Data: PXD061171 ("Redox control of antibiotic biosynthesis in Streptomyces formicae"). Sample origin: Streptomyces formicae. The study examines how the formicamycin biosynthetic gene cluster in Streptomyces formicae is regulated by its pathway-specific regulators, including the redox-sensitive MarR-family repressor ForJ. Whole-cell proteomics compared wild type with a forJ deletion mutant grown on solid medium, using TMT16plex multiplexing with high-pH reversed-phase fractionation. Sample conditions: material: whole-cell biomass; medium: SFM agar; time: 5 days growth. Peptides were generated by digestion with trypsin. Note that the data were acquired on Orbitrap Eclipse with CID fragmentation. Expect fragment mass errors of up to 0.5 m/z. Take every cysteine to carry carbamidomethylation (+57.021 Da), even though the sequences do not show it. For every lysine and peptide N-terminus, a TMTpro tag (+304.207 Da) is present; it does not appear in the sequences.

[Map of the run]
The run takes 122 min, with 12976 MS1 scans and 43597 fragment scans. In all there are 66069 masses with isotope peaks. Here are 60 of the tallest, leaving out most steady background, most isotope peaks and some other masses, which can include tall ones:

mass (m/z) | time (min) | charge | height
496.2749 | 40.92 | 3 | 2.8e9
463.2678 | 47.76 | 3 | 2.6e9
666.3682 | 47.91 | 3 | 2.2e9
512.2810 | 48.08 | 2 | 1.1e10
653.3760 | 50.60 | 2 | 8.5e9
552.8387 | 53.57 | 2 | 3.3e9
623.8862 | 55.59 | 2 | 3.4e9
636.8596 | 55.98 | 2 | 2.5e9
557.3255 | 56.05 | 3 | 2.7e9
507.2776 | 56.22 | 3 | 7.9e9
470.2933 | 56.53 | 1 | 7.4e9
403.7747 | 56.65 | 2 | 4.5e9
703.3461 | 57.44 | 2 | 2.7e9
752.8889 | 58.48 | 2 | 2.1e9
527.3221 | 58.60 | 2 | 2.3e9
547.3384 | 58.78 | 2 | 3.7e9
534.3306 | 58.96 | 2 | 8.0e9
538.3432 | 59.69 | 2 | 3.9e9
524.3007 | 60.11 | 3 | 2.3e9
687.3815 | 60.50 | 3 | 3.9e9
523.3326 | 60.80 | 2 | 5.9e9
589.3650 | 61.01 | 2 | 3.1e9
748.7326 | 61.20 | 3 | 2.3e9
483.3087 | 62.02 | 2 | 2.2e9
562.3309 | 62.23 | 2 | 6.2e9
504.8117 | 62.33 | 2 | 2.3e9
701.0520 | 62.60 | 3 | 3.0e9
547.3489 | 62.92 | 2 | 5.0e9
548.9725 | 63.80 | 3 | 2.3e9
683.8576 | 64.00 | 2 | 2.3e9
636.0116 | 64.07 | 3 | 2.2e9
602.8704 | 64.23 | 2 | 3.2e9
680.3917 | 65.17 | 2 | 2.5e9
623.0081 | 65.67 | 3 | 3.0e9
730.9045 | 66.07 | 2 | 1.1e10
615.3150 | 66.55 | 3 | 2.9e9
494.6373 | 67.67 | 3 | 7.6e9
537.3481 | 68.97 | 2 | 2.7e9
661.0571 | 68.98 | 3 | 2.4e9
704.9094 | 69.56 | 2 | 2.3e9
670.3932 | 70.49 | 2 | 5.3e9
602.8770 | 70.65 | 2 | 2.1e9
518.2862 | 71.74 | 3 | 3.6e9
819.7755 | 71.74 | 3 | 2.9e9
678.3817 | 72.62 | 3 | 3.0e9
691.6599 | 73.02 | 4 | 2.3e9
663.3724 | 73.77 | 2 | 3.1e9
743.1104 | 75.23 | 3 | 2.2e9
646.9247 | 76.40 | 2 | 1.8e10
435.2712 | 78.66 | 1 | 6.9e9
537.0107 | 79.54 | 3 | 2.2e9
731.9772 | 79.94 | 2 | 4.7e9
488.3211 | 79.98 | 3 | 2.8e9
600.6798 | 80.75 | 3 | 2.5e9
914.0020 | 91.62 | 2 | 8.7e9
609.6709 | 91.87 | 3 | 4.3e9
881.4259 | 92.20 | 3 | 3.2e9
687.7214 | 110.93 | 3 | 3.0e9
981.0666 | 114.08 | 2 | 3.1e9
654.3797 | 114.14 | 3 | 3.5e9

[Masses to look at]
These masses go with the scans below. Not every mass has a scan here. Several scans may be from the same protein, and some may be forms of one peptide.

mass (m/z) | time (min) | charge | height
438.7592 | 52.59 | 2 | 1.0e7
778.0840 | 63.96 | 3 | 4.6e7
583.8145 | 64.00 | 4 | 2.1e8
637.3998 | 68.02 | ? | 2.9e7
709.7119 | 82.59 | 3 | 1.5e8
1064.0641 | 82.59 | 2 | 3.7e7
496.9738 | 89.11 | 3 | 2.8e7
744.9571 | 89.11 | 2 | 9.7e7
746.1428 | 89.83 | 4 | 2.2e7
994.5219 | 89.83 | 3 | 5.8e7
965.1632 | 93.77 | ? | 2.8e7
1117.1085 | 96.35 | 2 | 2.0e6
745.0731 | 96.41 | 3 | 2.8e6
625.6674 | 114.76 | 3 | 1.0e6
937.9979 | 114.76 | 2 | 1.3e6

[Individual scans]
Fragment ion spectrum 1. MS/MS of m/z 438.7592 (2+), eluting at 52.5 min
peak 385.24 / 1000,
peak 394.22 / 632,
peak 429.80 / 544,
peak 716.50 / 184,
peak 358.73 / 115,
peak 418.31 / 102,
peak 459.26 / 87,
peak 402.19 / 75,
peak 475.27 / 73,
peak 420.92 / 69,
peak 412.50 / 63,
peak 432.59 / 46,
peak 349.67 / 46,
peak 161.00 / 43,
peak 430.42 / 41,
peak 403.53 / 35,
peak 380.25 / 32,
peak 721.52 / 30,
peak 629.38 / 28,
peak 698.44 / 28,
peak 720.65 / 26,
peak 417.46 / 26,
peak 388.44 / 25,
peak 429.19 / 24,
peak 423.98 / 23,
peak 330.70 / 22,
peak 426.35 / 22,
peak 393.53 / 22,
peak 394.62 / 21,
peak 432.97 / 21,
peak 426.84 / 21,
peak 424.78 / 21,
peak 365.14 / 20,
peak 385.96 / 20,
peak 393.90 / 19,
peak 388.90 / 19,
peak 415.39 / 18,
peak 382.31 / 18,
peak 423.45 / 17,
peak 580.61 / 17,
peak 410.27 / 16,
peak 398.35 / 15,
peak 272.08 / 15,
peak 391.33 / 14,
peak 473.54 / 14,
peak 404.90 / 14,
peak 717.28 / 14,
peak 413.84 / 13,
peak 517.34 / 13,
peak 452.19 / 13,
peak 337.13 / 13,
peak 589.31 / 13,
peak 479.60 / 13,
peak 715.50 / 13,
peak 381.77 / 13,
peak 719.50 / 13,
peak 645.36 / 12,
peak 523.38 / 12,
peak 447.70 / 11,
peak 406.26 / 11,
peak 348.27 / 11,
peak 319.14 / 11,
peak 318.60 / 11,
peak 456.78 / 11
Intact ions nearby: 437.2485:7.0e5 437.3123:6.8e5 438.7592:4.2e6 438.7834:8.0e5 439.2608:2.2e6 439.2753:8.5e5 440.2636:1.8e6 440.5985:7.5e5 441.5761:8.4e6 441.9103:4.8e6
Peptide candidates:
1. LGPGSAA - 90%
Peak assignments:
y2 161.00
y5 402.19
y6 459.26
b1 418.31
b2 475.27
b4 629.38
b5 716.50
b5-H2O 698.44
precursor-H2O++ 429.80

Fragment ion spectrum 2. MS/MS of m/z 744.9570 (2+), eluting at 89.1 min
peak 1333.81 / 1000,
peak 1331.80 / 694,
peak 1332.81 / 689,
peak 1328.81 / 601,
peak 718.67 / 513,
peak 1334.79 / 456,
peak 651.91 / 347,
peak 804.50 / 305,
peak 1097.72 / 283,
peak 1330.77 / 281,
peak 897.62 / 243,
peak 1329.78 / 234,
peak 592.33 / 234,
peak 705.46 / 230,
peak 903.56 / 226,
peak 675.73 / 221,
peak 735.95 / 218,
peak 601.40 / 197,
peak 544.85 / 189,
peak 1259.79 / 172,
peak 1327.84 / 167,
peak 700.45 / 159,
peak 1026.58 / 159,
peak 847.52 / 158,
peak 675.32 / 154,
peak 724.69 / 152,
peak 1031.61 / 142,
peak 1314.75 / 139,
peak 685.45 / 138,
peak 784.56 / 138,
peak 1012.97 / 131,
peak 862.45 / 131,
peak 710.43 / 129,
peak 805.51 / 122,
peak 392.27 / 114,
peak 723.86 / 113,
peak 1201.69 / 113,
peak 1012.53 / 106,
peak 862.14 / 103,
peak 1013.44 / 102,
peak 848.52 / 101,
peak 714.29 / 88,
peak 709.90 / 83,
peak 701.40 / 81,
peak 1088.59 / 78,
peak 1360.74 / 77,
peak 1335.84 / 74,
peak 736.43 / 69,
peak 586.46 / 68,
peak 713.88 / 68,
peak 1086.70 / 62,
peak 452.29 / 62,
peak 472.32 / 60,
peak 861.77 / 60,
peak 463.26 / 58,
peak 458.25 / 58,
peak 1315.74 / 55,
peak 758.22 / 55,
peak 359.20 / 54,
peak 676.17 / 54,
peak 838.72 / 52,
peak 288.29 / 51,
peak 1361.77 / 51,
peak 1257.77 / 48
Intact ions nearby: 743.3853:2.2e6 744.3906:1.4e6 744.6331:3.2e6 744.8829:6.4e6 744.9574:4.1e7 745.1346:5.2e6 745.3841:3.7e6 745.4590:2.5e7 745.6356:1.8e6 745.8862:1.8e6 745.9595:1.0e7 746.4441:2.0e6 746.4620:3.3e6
Peptide candidates:
1. SAELVVQGLLR - 99%
Peak assignments:
y2 288.29
y4 458.25
y5 586.46
y6 685.45
y7 784.56
y8 897.62
y9 1026.58
y10 1097.72
b1 392.27
b2 463.26
b3 592.33
b4 705.46
b5 804.50
b6 903.56
b7 1031.61
b8 1088.59
b9 1201.69
b10 1314.75
precursor-H2O++ 735.95
b5 isotope 805.51
b10 isotope 1315.74

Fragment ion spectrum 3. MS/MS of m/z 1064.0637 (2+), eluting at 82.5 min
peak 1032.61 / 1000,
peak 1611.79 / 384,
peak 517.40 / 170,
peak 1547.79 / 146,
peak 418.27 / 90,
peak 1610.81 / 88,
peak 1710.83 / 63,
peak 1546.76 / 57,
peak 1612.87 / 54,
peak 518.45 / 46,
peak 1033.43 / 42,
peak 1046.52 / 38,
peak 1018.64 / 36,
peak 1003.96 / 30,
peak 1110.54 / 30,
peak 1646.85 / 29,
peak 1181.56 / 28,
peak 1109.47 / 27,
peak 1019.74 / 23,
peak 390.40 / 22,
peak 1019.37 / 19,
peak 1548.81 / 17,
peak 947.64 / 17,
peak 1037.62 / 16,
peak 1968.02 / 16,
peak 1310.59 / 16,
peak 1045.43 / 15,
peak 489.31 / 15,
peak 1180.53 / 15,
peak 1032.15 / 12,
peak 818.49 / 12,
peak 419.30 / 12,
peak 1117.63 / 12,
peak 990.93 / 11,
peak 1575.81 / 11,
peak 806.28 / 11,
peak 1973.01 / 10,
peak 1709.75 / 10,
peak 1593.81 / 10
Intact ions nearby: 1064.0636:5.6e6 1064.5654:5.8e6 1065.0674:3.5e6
Peptide candidates:
1. LVPGFEAPVNM[Oxidation]VYSQR - 90%
Peak assignments:
y9 1109.47
y14 1610.81
b1 418.27
b2 517.40
b6 947.64
b7 1018.64
y14-NH3 1593.81
a12 1546.76
b1 isotope 419.30
b2 isotope 518.45

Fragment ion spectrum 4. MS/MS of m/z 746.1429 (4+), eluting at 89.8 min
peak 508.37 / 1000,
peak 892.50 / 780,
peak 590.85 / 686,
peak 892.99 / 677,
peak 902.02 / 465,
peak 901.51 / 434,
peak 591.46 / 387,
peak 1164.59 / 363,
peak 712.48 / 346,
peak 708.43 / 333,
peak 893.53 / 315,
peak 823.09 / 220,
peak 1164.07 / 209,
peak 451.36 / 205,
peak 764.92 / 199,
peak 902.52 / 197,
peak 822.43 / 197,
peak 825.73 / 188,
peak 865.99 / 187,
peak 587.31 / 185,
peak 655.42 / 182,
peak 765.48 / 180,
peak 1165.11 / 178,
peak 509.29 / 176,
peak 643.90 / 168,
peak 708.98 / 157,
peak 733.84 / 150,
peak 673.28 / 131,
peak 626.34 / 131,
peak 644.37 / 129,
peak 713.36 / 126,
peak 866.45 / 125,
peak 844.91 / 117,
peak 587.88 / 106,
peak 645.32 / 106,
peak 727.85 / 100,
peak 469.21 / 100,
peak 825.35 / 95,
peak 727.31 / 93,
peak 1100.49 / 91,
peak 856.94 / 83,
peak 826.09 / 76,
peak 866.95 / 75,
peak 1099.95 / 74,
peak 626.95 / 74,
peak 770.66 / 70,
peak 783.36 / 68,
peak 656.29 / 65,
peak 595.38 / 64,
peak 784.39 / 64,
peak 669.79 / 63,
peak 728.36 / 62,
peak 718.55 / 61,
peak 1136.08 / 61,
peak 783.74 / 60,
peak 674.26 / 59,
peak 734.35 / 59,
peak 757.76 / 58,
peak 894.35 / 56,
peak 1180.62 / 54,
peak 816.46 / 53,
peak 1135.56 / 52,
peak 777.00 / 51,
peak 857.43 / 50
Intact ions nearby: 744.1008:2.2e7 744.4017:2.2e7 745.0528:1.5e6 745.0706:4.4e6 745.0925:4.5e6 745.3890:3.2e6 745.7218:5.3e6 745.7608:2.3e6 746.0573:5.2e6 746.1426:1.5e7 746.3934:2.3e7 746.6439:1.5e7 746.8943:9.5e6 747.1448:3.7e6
Peptide candidates:
1. HLGDAFEVIELDSAPGNEAGFGK - 99%
Peak assignments:
y1 451.36
y2 508.37
y3 655.42
y4 712.48
y5 783.36
y9 1180.62
y9++ 590.85
y10++ 626.34
y11++ 669.79
y12++ 727.85
b8++ 587.31
b9++ 643.90
b10++ 708.43
b11++ 764.92
b12++ 822.43
b13++ 865.99
b14++ 901.51
b18++ 1100.49
b19++ 1135.56
b20++ 1164.07
b13-H2O++ 856.94
b14-H2O++ 892.50
y2 isotope 509.29
y3 isotope 656.29
y4 isotope 713.36

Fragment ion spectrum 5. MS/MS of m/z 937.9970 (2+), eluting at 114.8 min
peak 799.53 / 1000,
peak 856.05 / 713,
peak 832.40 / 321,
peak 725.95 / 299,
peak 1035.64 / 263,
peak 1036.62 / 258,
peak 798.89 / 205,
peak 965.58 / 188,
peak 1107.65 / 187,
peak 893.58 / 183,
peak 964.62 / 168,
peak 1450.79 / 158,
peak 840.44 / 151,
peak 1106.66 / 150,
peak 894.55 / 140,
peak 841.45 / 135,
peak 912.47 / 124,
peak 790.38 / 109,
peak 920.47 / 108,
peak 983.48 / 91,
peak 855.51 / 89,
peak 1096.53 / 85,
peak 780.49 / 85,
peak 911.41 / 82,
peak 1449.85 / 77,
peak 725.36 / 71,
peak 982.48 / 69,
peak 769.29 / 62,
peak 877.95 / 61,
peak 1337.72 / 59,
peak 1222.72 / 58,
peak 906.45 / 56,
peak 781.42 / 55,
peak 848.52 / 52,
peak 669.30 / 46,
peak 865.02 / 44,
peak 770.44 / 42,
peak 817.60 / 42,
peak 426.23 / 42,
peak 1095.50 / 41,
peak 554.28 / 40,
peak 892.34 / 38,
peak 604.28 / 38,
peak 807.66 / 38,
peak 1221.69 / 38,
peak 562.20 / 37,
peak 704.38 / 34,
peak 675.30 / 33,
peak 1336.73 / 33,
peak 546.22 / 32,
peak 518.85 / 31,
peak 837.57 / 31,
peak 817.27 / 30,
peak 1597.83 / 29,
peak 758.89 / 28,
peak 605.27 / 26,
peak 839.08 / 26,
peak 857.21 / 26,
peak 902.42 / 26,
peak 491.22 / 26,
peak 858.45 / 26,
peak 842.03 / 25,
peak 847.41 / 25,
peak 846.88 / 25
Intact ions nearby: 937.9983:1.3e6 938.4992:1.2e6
Peptide candidates:
1. FNTLLAAADDLM[Oxidation]LF - 99%
Peak assignments:
y3 426.23
y6 769.29
y7 840.44
y8 911.41
y9 982.48
y10 1095.50
b4 780.49
b5 893.58
b6 964.62
b7 1035.64
b8 1106.66
b9 1221.69
b10 1336.73
b11 1449.85
b4 isotope 781.42

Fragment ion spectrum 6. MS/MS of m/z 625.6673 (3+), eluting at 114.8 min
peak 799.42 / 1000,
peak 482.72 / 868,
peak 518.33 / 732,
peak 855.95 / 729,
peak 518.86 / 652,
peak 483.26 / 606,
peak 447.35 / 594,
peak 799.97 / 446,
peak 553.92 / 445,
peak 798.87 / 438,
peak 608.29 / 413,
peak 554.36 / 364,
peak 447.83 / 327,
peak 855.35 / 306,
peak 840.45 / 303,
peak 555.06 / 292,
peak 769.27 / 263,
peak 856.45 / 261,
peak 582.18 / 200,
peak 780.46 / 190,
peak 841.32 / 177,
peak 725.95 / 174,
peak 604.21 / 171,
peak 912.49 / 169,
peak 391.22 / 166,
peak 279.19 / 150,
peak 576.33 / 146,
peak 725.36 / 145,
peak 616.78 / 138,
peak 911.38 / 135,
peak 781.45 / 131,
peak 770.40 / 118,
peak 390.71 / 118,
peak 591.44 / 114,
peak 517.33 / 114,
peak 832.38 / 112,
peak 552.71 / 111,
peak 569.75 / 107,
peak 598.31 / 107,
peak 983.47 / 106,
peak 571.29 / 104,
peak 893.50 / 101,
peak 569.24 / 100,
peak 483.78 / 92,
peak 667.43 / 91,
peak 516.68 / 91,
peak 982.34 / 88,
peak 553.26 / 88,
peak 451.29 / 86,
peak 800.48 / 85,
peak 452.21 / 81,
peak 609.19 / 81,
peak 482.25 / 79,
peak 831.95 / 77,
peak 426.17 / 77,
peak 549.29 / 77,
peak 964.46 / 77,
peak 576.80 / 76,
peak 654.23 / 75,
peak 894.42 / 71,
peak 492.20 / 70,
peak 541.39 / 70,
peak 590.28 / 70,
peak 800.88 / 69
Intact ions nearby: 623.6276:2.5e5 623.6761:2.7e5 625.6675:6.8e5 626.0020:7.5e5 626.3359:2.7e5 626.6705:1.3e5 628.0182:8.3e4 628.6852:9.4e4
The same neutral mass as scan 5, in a different charge state and at about the same time. Recurring here: scan 5's b4, b5, y3, y6, y7, y8 and y9.
Peptide candidates:
1. FNTLLAAADDLM[Oxidation]LF - 90%
Peak assignments:
y2 279.19
y3 426.17
y5 654.23
y6 769.27
y7 840.45
y8 911.38
y9 982.34
b3 667.43
b4 780.46
b5 893.50
b7++ 518.33
b8++ 553.92
b11++ 725.36
b12++ 798.87
b13++ 855.95
b2-NH3 549.29
y6 isotope 770.40
y7 isotope 841.32
b5 isotope 894.42

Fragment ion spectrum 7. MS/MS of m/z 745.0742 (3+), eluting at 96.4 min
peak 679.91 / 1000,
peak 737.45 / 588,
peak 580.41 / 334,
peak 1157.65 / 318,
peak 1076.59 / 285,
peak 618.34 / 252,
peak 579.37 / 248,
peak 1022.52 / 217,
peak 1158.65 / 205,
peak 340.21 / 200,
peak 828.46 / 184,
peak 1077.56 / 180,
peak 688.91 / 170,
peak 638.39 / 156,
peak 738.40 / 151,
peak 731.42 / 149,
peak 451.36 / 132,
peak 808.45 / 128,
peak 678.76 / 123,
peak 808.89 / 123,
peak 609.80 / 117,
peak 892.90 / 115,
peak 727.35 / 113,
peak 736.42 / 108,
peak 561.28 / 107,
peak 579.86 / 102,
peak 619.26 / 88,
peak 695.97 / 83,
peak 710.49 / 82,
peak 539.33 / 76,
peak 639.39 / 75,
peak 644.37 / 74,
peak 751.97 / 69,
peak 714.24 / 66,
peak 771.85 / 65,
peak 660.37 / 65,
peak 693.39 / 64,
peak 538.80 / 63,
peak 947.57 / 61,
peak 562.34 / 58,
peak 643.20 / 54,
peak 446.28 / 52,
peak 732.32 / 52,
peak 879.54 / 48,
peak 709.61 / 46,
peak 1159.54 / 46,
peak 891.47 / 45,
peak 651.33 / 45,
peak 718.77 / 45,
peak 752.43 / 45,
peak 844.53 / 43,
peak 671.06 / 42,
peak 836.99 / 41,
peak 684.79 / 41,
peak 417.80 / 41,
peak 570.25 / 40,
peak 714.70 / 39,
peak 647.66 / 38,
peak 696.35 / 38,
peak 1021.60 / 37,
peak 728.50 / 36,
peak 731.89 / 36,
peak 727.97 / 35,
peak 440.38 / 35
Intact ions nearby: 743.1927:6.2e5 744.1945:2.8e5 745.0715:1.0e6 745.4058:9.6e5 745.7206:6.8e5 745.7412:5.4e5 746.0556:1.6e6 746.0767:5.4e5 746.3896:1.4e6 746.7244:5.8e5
Peptide candidates:
1. DAFVPLEPSELIGDGTLR - 99%
Peak assignments:
y4 446.28
y5 561.28
y6 618.34
y7 731.42
y8 844.53
y11 1157.65
y11++ 579.37
b3 638.39
b4 737.45
b6 947.57
b7 1076.59
b11++ 751.97
b12++ 808.45
b13++ 836.99
y6 isotope 619.26
b3 isotope 639.39
b4 isotope 738.40
b7 isotope 1077.56
y11 isotope 1158.65

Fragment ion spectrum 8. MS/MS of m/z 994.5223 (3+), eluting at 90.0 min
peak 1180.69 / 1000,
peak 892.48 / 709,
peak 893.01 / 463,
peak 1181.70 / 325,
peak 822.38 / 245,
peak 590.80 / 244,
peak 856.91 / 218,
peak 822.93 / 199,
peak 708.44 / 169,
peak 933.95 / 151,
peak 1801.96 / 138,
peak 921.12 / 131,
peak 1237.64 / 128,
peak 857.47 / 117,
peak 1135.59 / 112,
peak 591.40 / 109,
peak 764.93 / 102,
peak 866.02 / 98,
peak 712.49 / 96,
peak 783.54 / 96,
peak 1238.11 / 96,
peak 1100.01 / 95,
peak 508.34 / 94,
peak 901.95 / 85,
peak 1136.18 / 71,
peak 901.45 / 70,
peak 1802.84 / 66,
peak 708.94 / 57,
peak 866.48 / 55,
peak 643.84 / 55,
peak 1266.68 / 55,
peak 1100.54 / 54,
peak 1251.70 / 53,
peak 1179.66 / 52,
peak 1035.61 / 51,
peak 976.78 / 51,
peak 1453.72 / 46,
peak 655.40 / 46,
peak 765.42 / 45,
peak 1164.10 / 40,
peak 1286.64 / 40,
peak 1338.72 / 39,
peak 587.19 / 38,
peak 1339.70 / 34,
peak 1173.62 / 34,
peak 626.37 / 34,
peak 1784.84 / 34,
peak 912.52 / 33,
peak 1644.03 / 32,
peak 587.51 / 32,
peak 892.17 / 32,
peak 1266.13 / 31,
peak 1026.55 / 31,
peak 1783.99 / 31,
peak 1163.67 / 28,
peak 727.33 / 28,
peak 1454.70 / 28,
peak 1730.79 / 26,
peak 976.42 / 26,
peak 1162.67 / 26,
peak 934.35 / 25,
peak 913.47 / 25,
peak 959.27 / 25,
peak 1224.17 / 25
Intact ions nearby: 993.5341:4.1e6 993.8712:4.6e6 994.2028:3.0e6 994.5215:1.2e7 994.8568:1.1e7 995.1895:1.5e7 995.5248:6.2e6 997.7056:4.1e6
Same neutral mass as scan 4, in a different charge state and at about the same time. The peaks in common include that scan's b20++, y2, y3, y4, y5, y9, y9++ and y10++.
Peptide candidates:
1. HLGDAFEVIELDSAPGNEAGFGK - 99%
Peak assignments:
y2 508.34
y3 655.40
y4 712.49
y5 783.54
y6 912.52
y7 1026.55
y9 1180.69
y9++ 590.80
y10 1251.70
y10++ 626.37
y11 1338.72
y12 1453.72
b8 1173.62
b8++ 587.51
b9 1286.64
b9++ 643.84
b10++ 708.44
b11++ 764.93
b12 1644.03
b12++ 822.38
b13 1730.79
b13++ 866.02
b14 1801.96
b14++ 901.95
b17++ 1035.61
b18++ 1100.01
b19++ 1135.59
b20++ 1164.10
b21++ 1237.64
b22++ 1266.13
y9-H2O 1162.67
y9-NH3 1163.67
b13-H2O++ 856.91
b14-H2O 1783.99
b14-H2O++ 892.48
y9 isotope 1181.70
y11 isotope 1339.70
y12 isotope 1454.70
b14-H2O isotope 1784.84
b14 isotope 1802.84

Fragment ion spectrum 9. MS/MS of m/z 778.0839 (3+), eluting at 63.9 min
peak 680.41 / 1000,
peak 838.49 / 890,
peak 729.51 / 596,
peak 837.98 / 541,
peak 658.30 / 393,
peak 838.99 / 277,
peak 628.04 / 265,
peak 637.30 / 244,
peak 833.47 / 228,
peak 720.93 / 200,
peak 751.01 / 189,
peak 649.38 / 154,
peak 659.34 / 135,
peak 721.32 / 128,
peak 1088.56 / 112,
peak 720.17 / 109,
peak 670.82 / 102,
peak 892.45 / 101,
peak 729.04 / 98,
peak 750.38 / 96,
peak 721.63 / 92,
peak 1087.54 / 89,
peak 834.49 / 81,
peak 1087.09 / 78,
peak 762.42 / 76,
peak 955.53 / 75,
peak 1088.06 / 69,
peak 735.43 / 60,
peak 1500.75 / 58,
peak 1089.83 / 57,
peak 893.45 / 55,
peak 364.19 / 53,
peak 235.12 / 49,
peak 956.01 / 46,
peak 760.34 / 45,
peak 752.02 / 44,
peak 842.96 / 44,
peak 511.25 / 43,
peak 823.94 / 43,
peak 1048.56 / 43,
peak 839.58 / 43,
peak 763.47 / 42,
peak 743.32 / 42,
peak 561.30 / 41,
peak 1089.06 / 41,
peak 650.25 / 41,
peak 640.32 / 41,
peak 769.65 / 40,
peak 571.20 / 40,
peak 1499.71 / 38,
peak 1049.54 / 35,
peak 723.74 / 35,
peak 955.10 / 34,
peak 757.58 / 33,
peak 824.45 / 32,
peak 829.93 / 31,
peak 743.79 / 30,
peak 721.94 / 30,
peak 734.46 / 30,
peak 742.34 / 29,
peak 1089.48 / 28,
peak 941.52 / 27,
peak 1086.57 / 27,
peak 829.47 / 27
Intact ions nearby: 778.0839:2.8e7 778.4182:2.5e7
Peptide candidates:
1. TNEIAPIQLRPHPHEFE - 99%
Peak assignments:
y4 561.30
y5 658.30
y7 892.45
y8 1048.56
y12 1499.71
y12++ 750.38
b3 649.38
b4 762.42
b5 833.47
b10++ 720.93
b11++ 769.65
b12++ 837.98
b15+++ 680.41
b16+++ 729.51
y5-H2O 640.32
a4 734.46
b3 isotope 650.25
y5 isotope 659.34
b4 isotope 763.47
b5 isotope 834.49
y7 isotope 893.45
y8 isotope 1049.54

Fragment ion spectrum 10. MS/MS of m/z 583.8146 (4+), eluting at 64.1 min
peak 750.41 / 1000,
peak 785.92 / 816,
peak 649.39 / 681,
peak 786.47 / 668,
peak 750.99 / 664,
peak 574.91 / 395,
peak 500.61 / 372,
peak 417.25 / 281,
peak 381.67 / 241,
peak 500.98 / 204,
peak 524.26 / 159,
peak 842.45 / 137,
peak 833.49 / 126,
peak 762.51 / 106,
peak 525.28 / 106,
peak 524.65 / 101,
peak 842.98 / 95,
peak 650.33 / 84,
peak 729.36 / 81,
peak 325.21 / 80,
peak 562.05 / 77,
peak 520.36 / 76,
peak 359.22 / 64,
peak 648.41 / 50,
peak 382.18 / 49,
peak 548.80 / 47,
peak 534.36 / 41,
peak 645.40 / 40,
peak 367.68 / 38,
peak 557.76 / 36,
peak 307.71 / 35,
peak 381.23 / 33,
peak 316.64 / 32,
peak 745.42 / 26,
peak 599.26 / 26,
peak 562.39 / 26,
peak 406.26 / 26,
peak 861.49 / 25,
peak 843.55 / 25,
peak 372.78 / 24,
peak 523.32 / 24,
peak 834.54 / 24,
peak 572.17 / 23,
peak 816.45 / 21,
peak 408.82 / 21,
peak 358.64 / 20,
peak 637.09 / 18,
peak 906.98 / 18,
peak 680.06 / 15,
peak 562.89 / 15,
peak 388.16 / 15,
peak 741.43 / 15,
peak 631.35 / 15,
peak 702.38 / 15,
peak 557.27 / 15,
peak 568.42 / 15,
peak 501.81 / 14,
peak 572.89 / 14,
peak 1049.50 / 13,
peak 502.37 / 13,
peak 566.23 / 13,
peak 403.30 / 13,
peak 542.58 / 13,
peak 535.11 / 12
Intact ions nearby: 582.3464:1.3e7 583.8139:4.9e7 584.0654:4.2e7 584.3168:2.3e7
The same neutral mass as scan 9, in a different charge state and at about the same time. Shared peaks include that scan's b3, b4, b5, b16+++ and y12++.
Peptide candidates:
1. TNEIAPIQLRPHPHEFE - 99%
Peak assignments:
y10++ 645.40
y12++ 750.41
y12+++ 500.61
y13++ 785.92
y14++ 842.45
b2 520.36
b3 649.39
b3++ 325.21
b4 762.51
b5 833.49
b5++ 417.25
b16+++ 729.36
b4-NH3 745.42
b5-NH3 816.45
y8++ or y13+++ 524.65
b3 isotope 650.33
b5 isotope 834.54

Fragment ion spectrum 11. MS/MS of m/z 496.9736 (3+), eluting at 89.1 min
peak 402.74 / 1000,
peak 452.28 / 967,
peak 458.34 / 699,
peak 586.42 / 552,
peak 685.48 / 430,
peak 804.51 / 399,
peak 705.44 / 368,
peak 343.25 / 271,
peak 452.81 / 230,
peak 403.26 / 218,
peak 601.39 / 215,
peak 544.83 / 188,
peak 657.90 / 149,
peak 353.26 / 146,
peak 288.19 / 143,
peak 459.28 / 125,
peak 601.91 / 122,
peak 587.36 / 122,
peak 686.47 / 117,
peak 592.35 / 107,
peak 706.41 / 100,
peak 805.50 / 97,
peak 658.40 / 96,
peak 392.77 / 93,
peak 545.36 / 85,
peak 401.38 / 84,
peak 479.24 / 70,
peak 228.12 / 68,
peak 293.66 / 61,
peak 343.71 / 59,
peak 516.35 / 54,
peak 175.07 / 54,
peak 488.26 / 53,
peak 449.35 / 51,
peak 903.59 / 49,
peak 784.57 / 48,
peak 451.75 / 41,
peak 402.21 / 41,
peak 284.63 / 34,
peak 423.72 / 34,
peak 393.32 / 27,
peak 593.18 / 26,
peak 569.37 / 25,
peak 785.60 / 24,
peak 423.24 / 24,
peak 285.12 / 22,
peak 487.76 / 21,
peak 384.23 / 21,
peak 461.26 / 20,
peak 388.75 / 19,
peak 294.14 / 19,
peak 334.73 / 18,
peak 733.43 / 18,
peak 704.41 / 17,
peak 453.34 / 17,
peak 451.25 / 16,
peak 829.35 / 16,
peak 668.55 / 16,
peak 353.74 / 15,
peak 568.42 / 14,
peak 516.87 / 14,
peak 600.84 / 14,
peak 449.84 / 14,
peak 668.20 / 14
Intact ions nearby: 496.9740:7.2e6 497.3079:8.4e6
The same neutral mass as scan 2, at another charge and at about the same time. Shared peaks include that scan's b4, b5, b6, y2, y4, y5, y6 and y7.
Peptide candidates:
1. SAELVVQGLLR - 99%
Peak assignments:
y1 175.07
y2 288.19
y3 401.38
y4 458.34
y5 586.42
y5++ 293.66
y6 685.48
y6++ 343.25
y7 784.57
y7++ 392.77
y8++ 449.35
b3 592.35
b4 705.44
b4++ 353.26
b5 804.51
b5++ 402.74
b6 903.59
b6++ 452.28
b7++ 516.35
b8++ 544.83
b9++ 601.39
b10++ 657.90
y5-NH3 569.37
y4 isotope 459.28
y5 isotope 587.36
b3 isotope 593.18
y6 isotope 686.47
b4 isotope 706.41
y7 isotope 785.60
b5 isotope 805.50

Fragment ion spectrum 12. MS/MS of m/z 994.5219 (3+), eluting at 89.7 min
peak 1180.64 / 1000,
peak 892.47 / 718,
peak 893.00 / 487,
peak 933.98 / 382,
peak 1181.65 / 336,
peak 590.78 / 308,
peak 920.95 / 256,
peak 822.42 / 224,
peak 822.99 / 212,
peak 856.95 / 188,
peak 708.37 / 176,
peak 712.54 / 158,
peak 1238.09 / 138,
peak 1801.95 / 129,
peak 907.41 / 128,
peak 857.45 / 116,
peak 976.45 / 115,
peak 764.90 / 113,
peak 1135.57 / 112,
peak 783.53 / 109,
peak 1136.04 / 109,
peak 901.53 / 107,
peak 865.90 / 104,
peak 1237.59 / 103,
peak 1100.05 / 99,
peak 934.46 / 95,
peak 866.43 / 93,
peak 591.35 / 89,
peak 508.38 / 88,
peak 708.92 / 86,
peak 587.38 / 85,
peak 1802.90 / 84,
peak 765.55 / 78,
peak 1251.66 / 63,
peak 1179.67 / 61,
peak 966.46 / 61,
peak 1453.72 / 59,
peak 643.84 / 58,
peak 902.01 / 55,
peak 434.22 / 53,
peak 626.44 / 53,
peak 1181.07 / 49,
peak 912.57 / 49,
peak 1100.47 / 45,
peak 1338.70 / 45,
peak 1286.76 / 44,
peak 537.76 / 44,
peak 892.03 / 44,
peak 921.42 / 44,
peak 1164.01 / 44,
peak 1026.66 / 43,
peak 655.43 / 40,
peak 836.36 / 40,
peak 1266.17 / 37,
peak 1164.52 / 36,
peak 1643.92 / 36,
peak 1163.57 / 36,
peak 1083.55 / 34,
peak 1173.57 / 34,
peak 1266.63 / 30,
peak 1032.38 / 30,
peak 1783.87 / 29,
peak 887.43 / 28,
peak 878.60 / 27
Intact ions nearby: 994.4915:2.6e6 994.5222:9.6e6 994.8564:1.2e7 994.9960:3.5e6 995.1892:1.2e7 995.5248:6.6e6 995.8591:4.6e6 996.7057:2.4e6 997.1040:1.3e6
Same precursor as scan 8 and at about the same time. Recurring here: scan 8's y6, y7, y9, y9++, y10, y10++, y11 and y12.
Peptide candidates:
1. HLGDAFEVIELDSAPGNEAGFGK - 99%
Peak assignments:
y2 508.38
y3 655.43
y4 712.54
y5 783.53
y6 912.57
y7 1026.66
y9 1180.64
y9++ 590.78
y10 1251.66
y10++ 626.44
y11 1338.70
y12 1453.72
b7++ 537.76
b8 1173.57
b8++ 587.38
b9 1286.76
b9++ 643.84
b10++ 708.37
b11++ 764.90
b12 1643.92
b12++ 822.42
b13++ 865.90
b14 1801.95
b14++ 901.53
b18++ 1100.05
b19++ 1135.57
b20++ 1164.01
b21++ 1238.09
b22++ 1266.17
y9-NH3 1163.57
b13-H2O++ 856.95
b14-H2O 1783.87
b14-H2O++ 892.47
b14 isotope 1802.90

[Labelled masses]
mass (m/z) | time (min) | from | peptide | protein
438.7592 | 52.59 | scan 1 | LGPGSAA | Dienelactone hydrolase family protein (A0A291QIM3)
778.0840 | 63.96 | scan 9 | TNEIAPIQLRPHPHEFE | Glutamine synthetase (A0A291Q6Z0)
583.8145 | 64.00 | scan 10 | TNEIAPIQLRPHPHEFE | Glutamine synthetase (A0A291Q6Z0)
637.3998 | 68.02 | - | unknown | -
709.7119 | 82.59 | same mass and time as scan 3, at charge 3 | LVPGFEAPVNM[Oxidation]VYSQR | Glutamine synthetase (A0A291Q6Z0)
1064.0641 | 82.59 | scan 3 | LVPGFEAPVNM[Oxidation]VYSQR | Glutamine synthetase (A0A291Q6Z0)
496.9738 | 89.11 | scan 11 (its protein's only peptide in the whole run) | SAELVVQGLLR | nadK (rests on one peptide)
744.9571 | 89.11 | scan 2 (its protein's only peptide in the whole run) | SAELVVQGLLR | nadK (rests on one peptide)
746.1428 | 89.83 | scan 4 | HLGDAFEVIELDSAPGNEAGFGK | Dienelactone hydrolase family protein (A0A291QIM3)
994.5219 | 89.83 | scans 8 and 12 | HLGDAFEVIELDSAPGNEAGFGK | Dienelactone hydrolase family protein (A0A291QIM3)
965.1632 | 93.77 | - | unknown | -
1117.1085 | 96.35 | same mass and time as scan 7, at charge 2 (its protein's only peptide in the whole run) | DAFVPLEPSELIGDGTLR | PRC-barrel domain-containing protein (A0A291Q3Q4) (rests on one peptide)
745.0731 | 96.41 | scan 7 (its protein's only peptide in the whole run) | DAFVPLEPSELIGDGTLR | PRC-barrel domain-containing protein (A0A291Q3Q4) (rests on one peptide)
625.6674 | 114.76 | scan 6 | FNTLLAAADDLM[Oxidation]LF | Glutamine synthetase (A0A291Q6Z0)
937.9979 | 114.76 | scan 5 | FNTLLAAADDLM[Oxidation]LF | Glutamine synthetase (A0A291Q6Z0)

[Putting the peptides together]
- Scans 1, 4, 8 and 12: 2 peptides of Dienelactone hydrolase family protein (KY5_6359, A0A291QIM3). These scans cover residues 211-233 and 266-272 of its 272 residues.
- Scans 3, 5, 6, 9 and 10: 3 peptides of Glutamine synthetase (KY5_2186, A0A291Q6Z0). These scans cover residues 224-237, 322-337 and 449-465 of its 470 residues.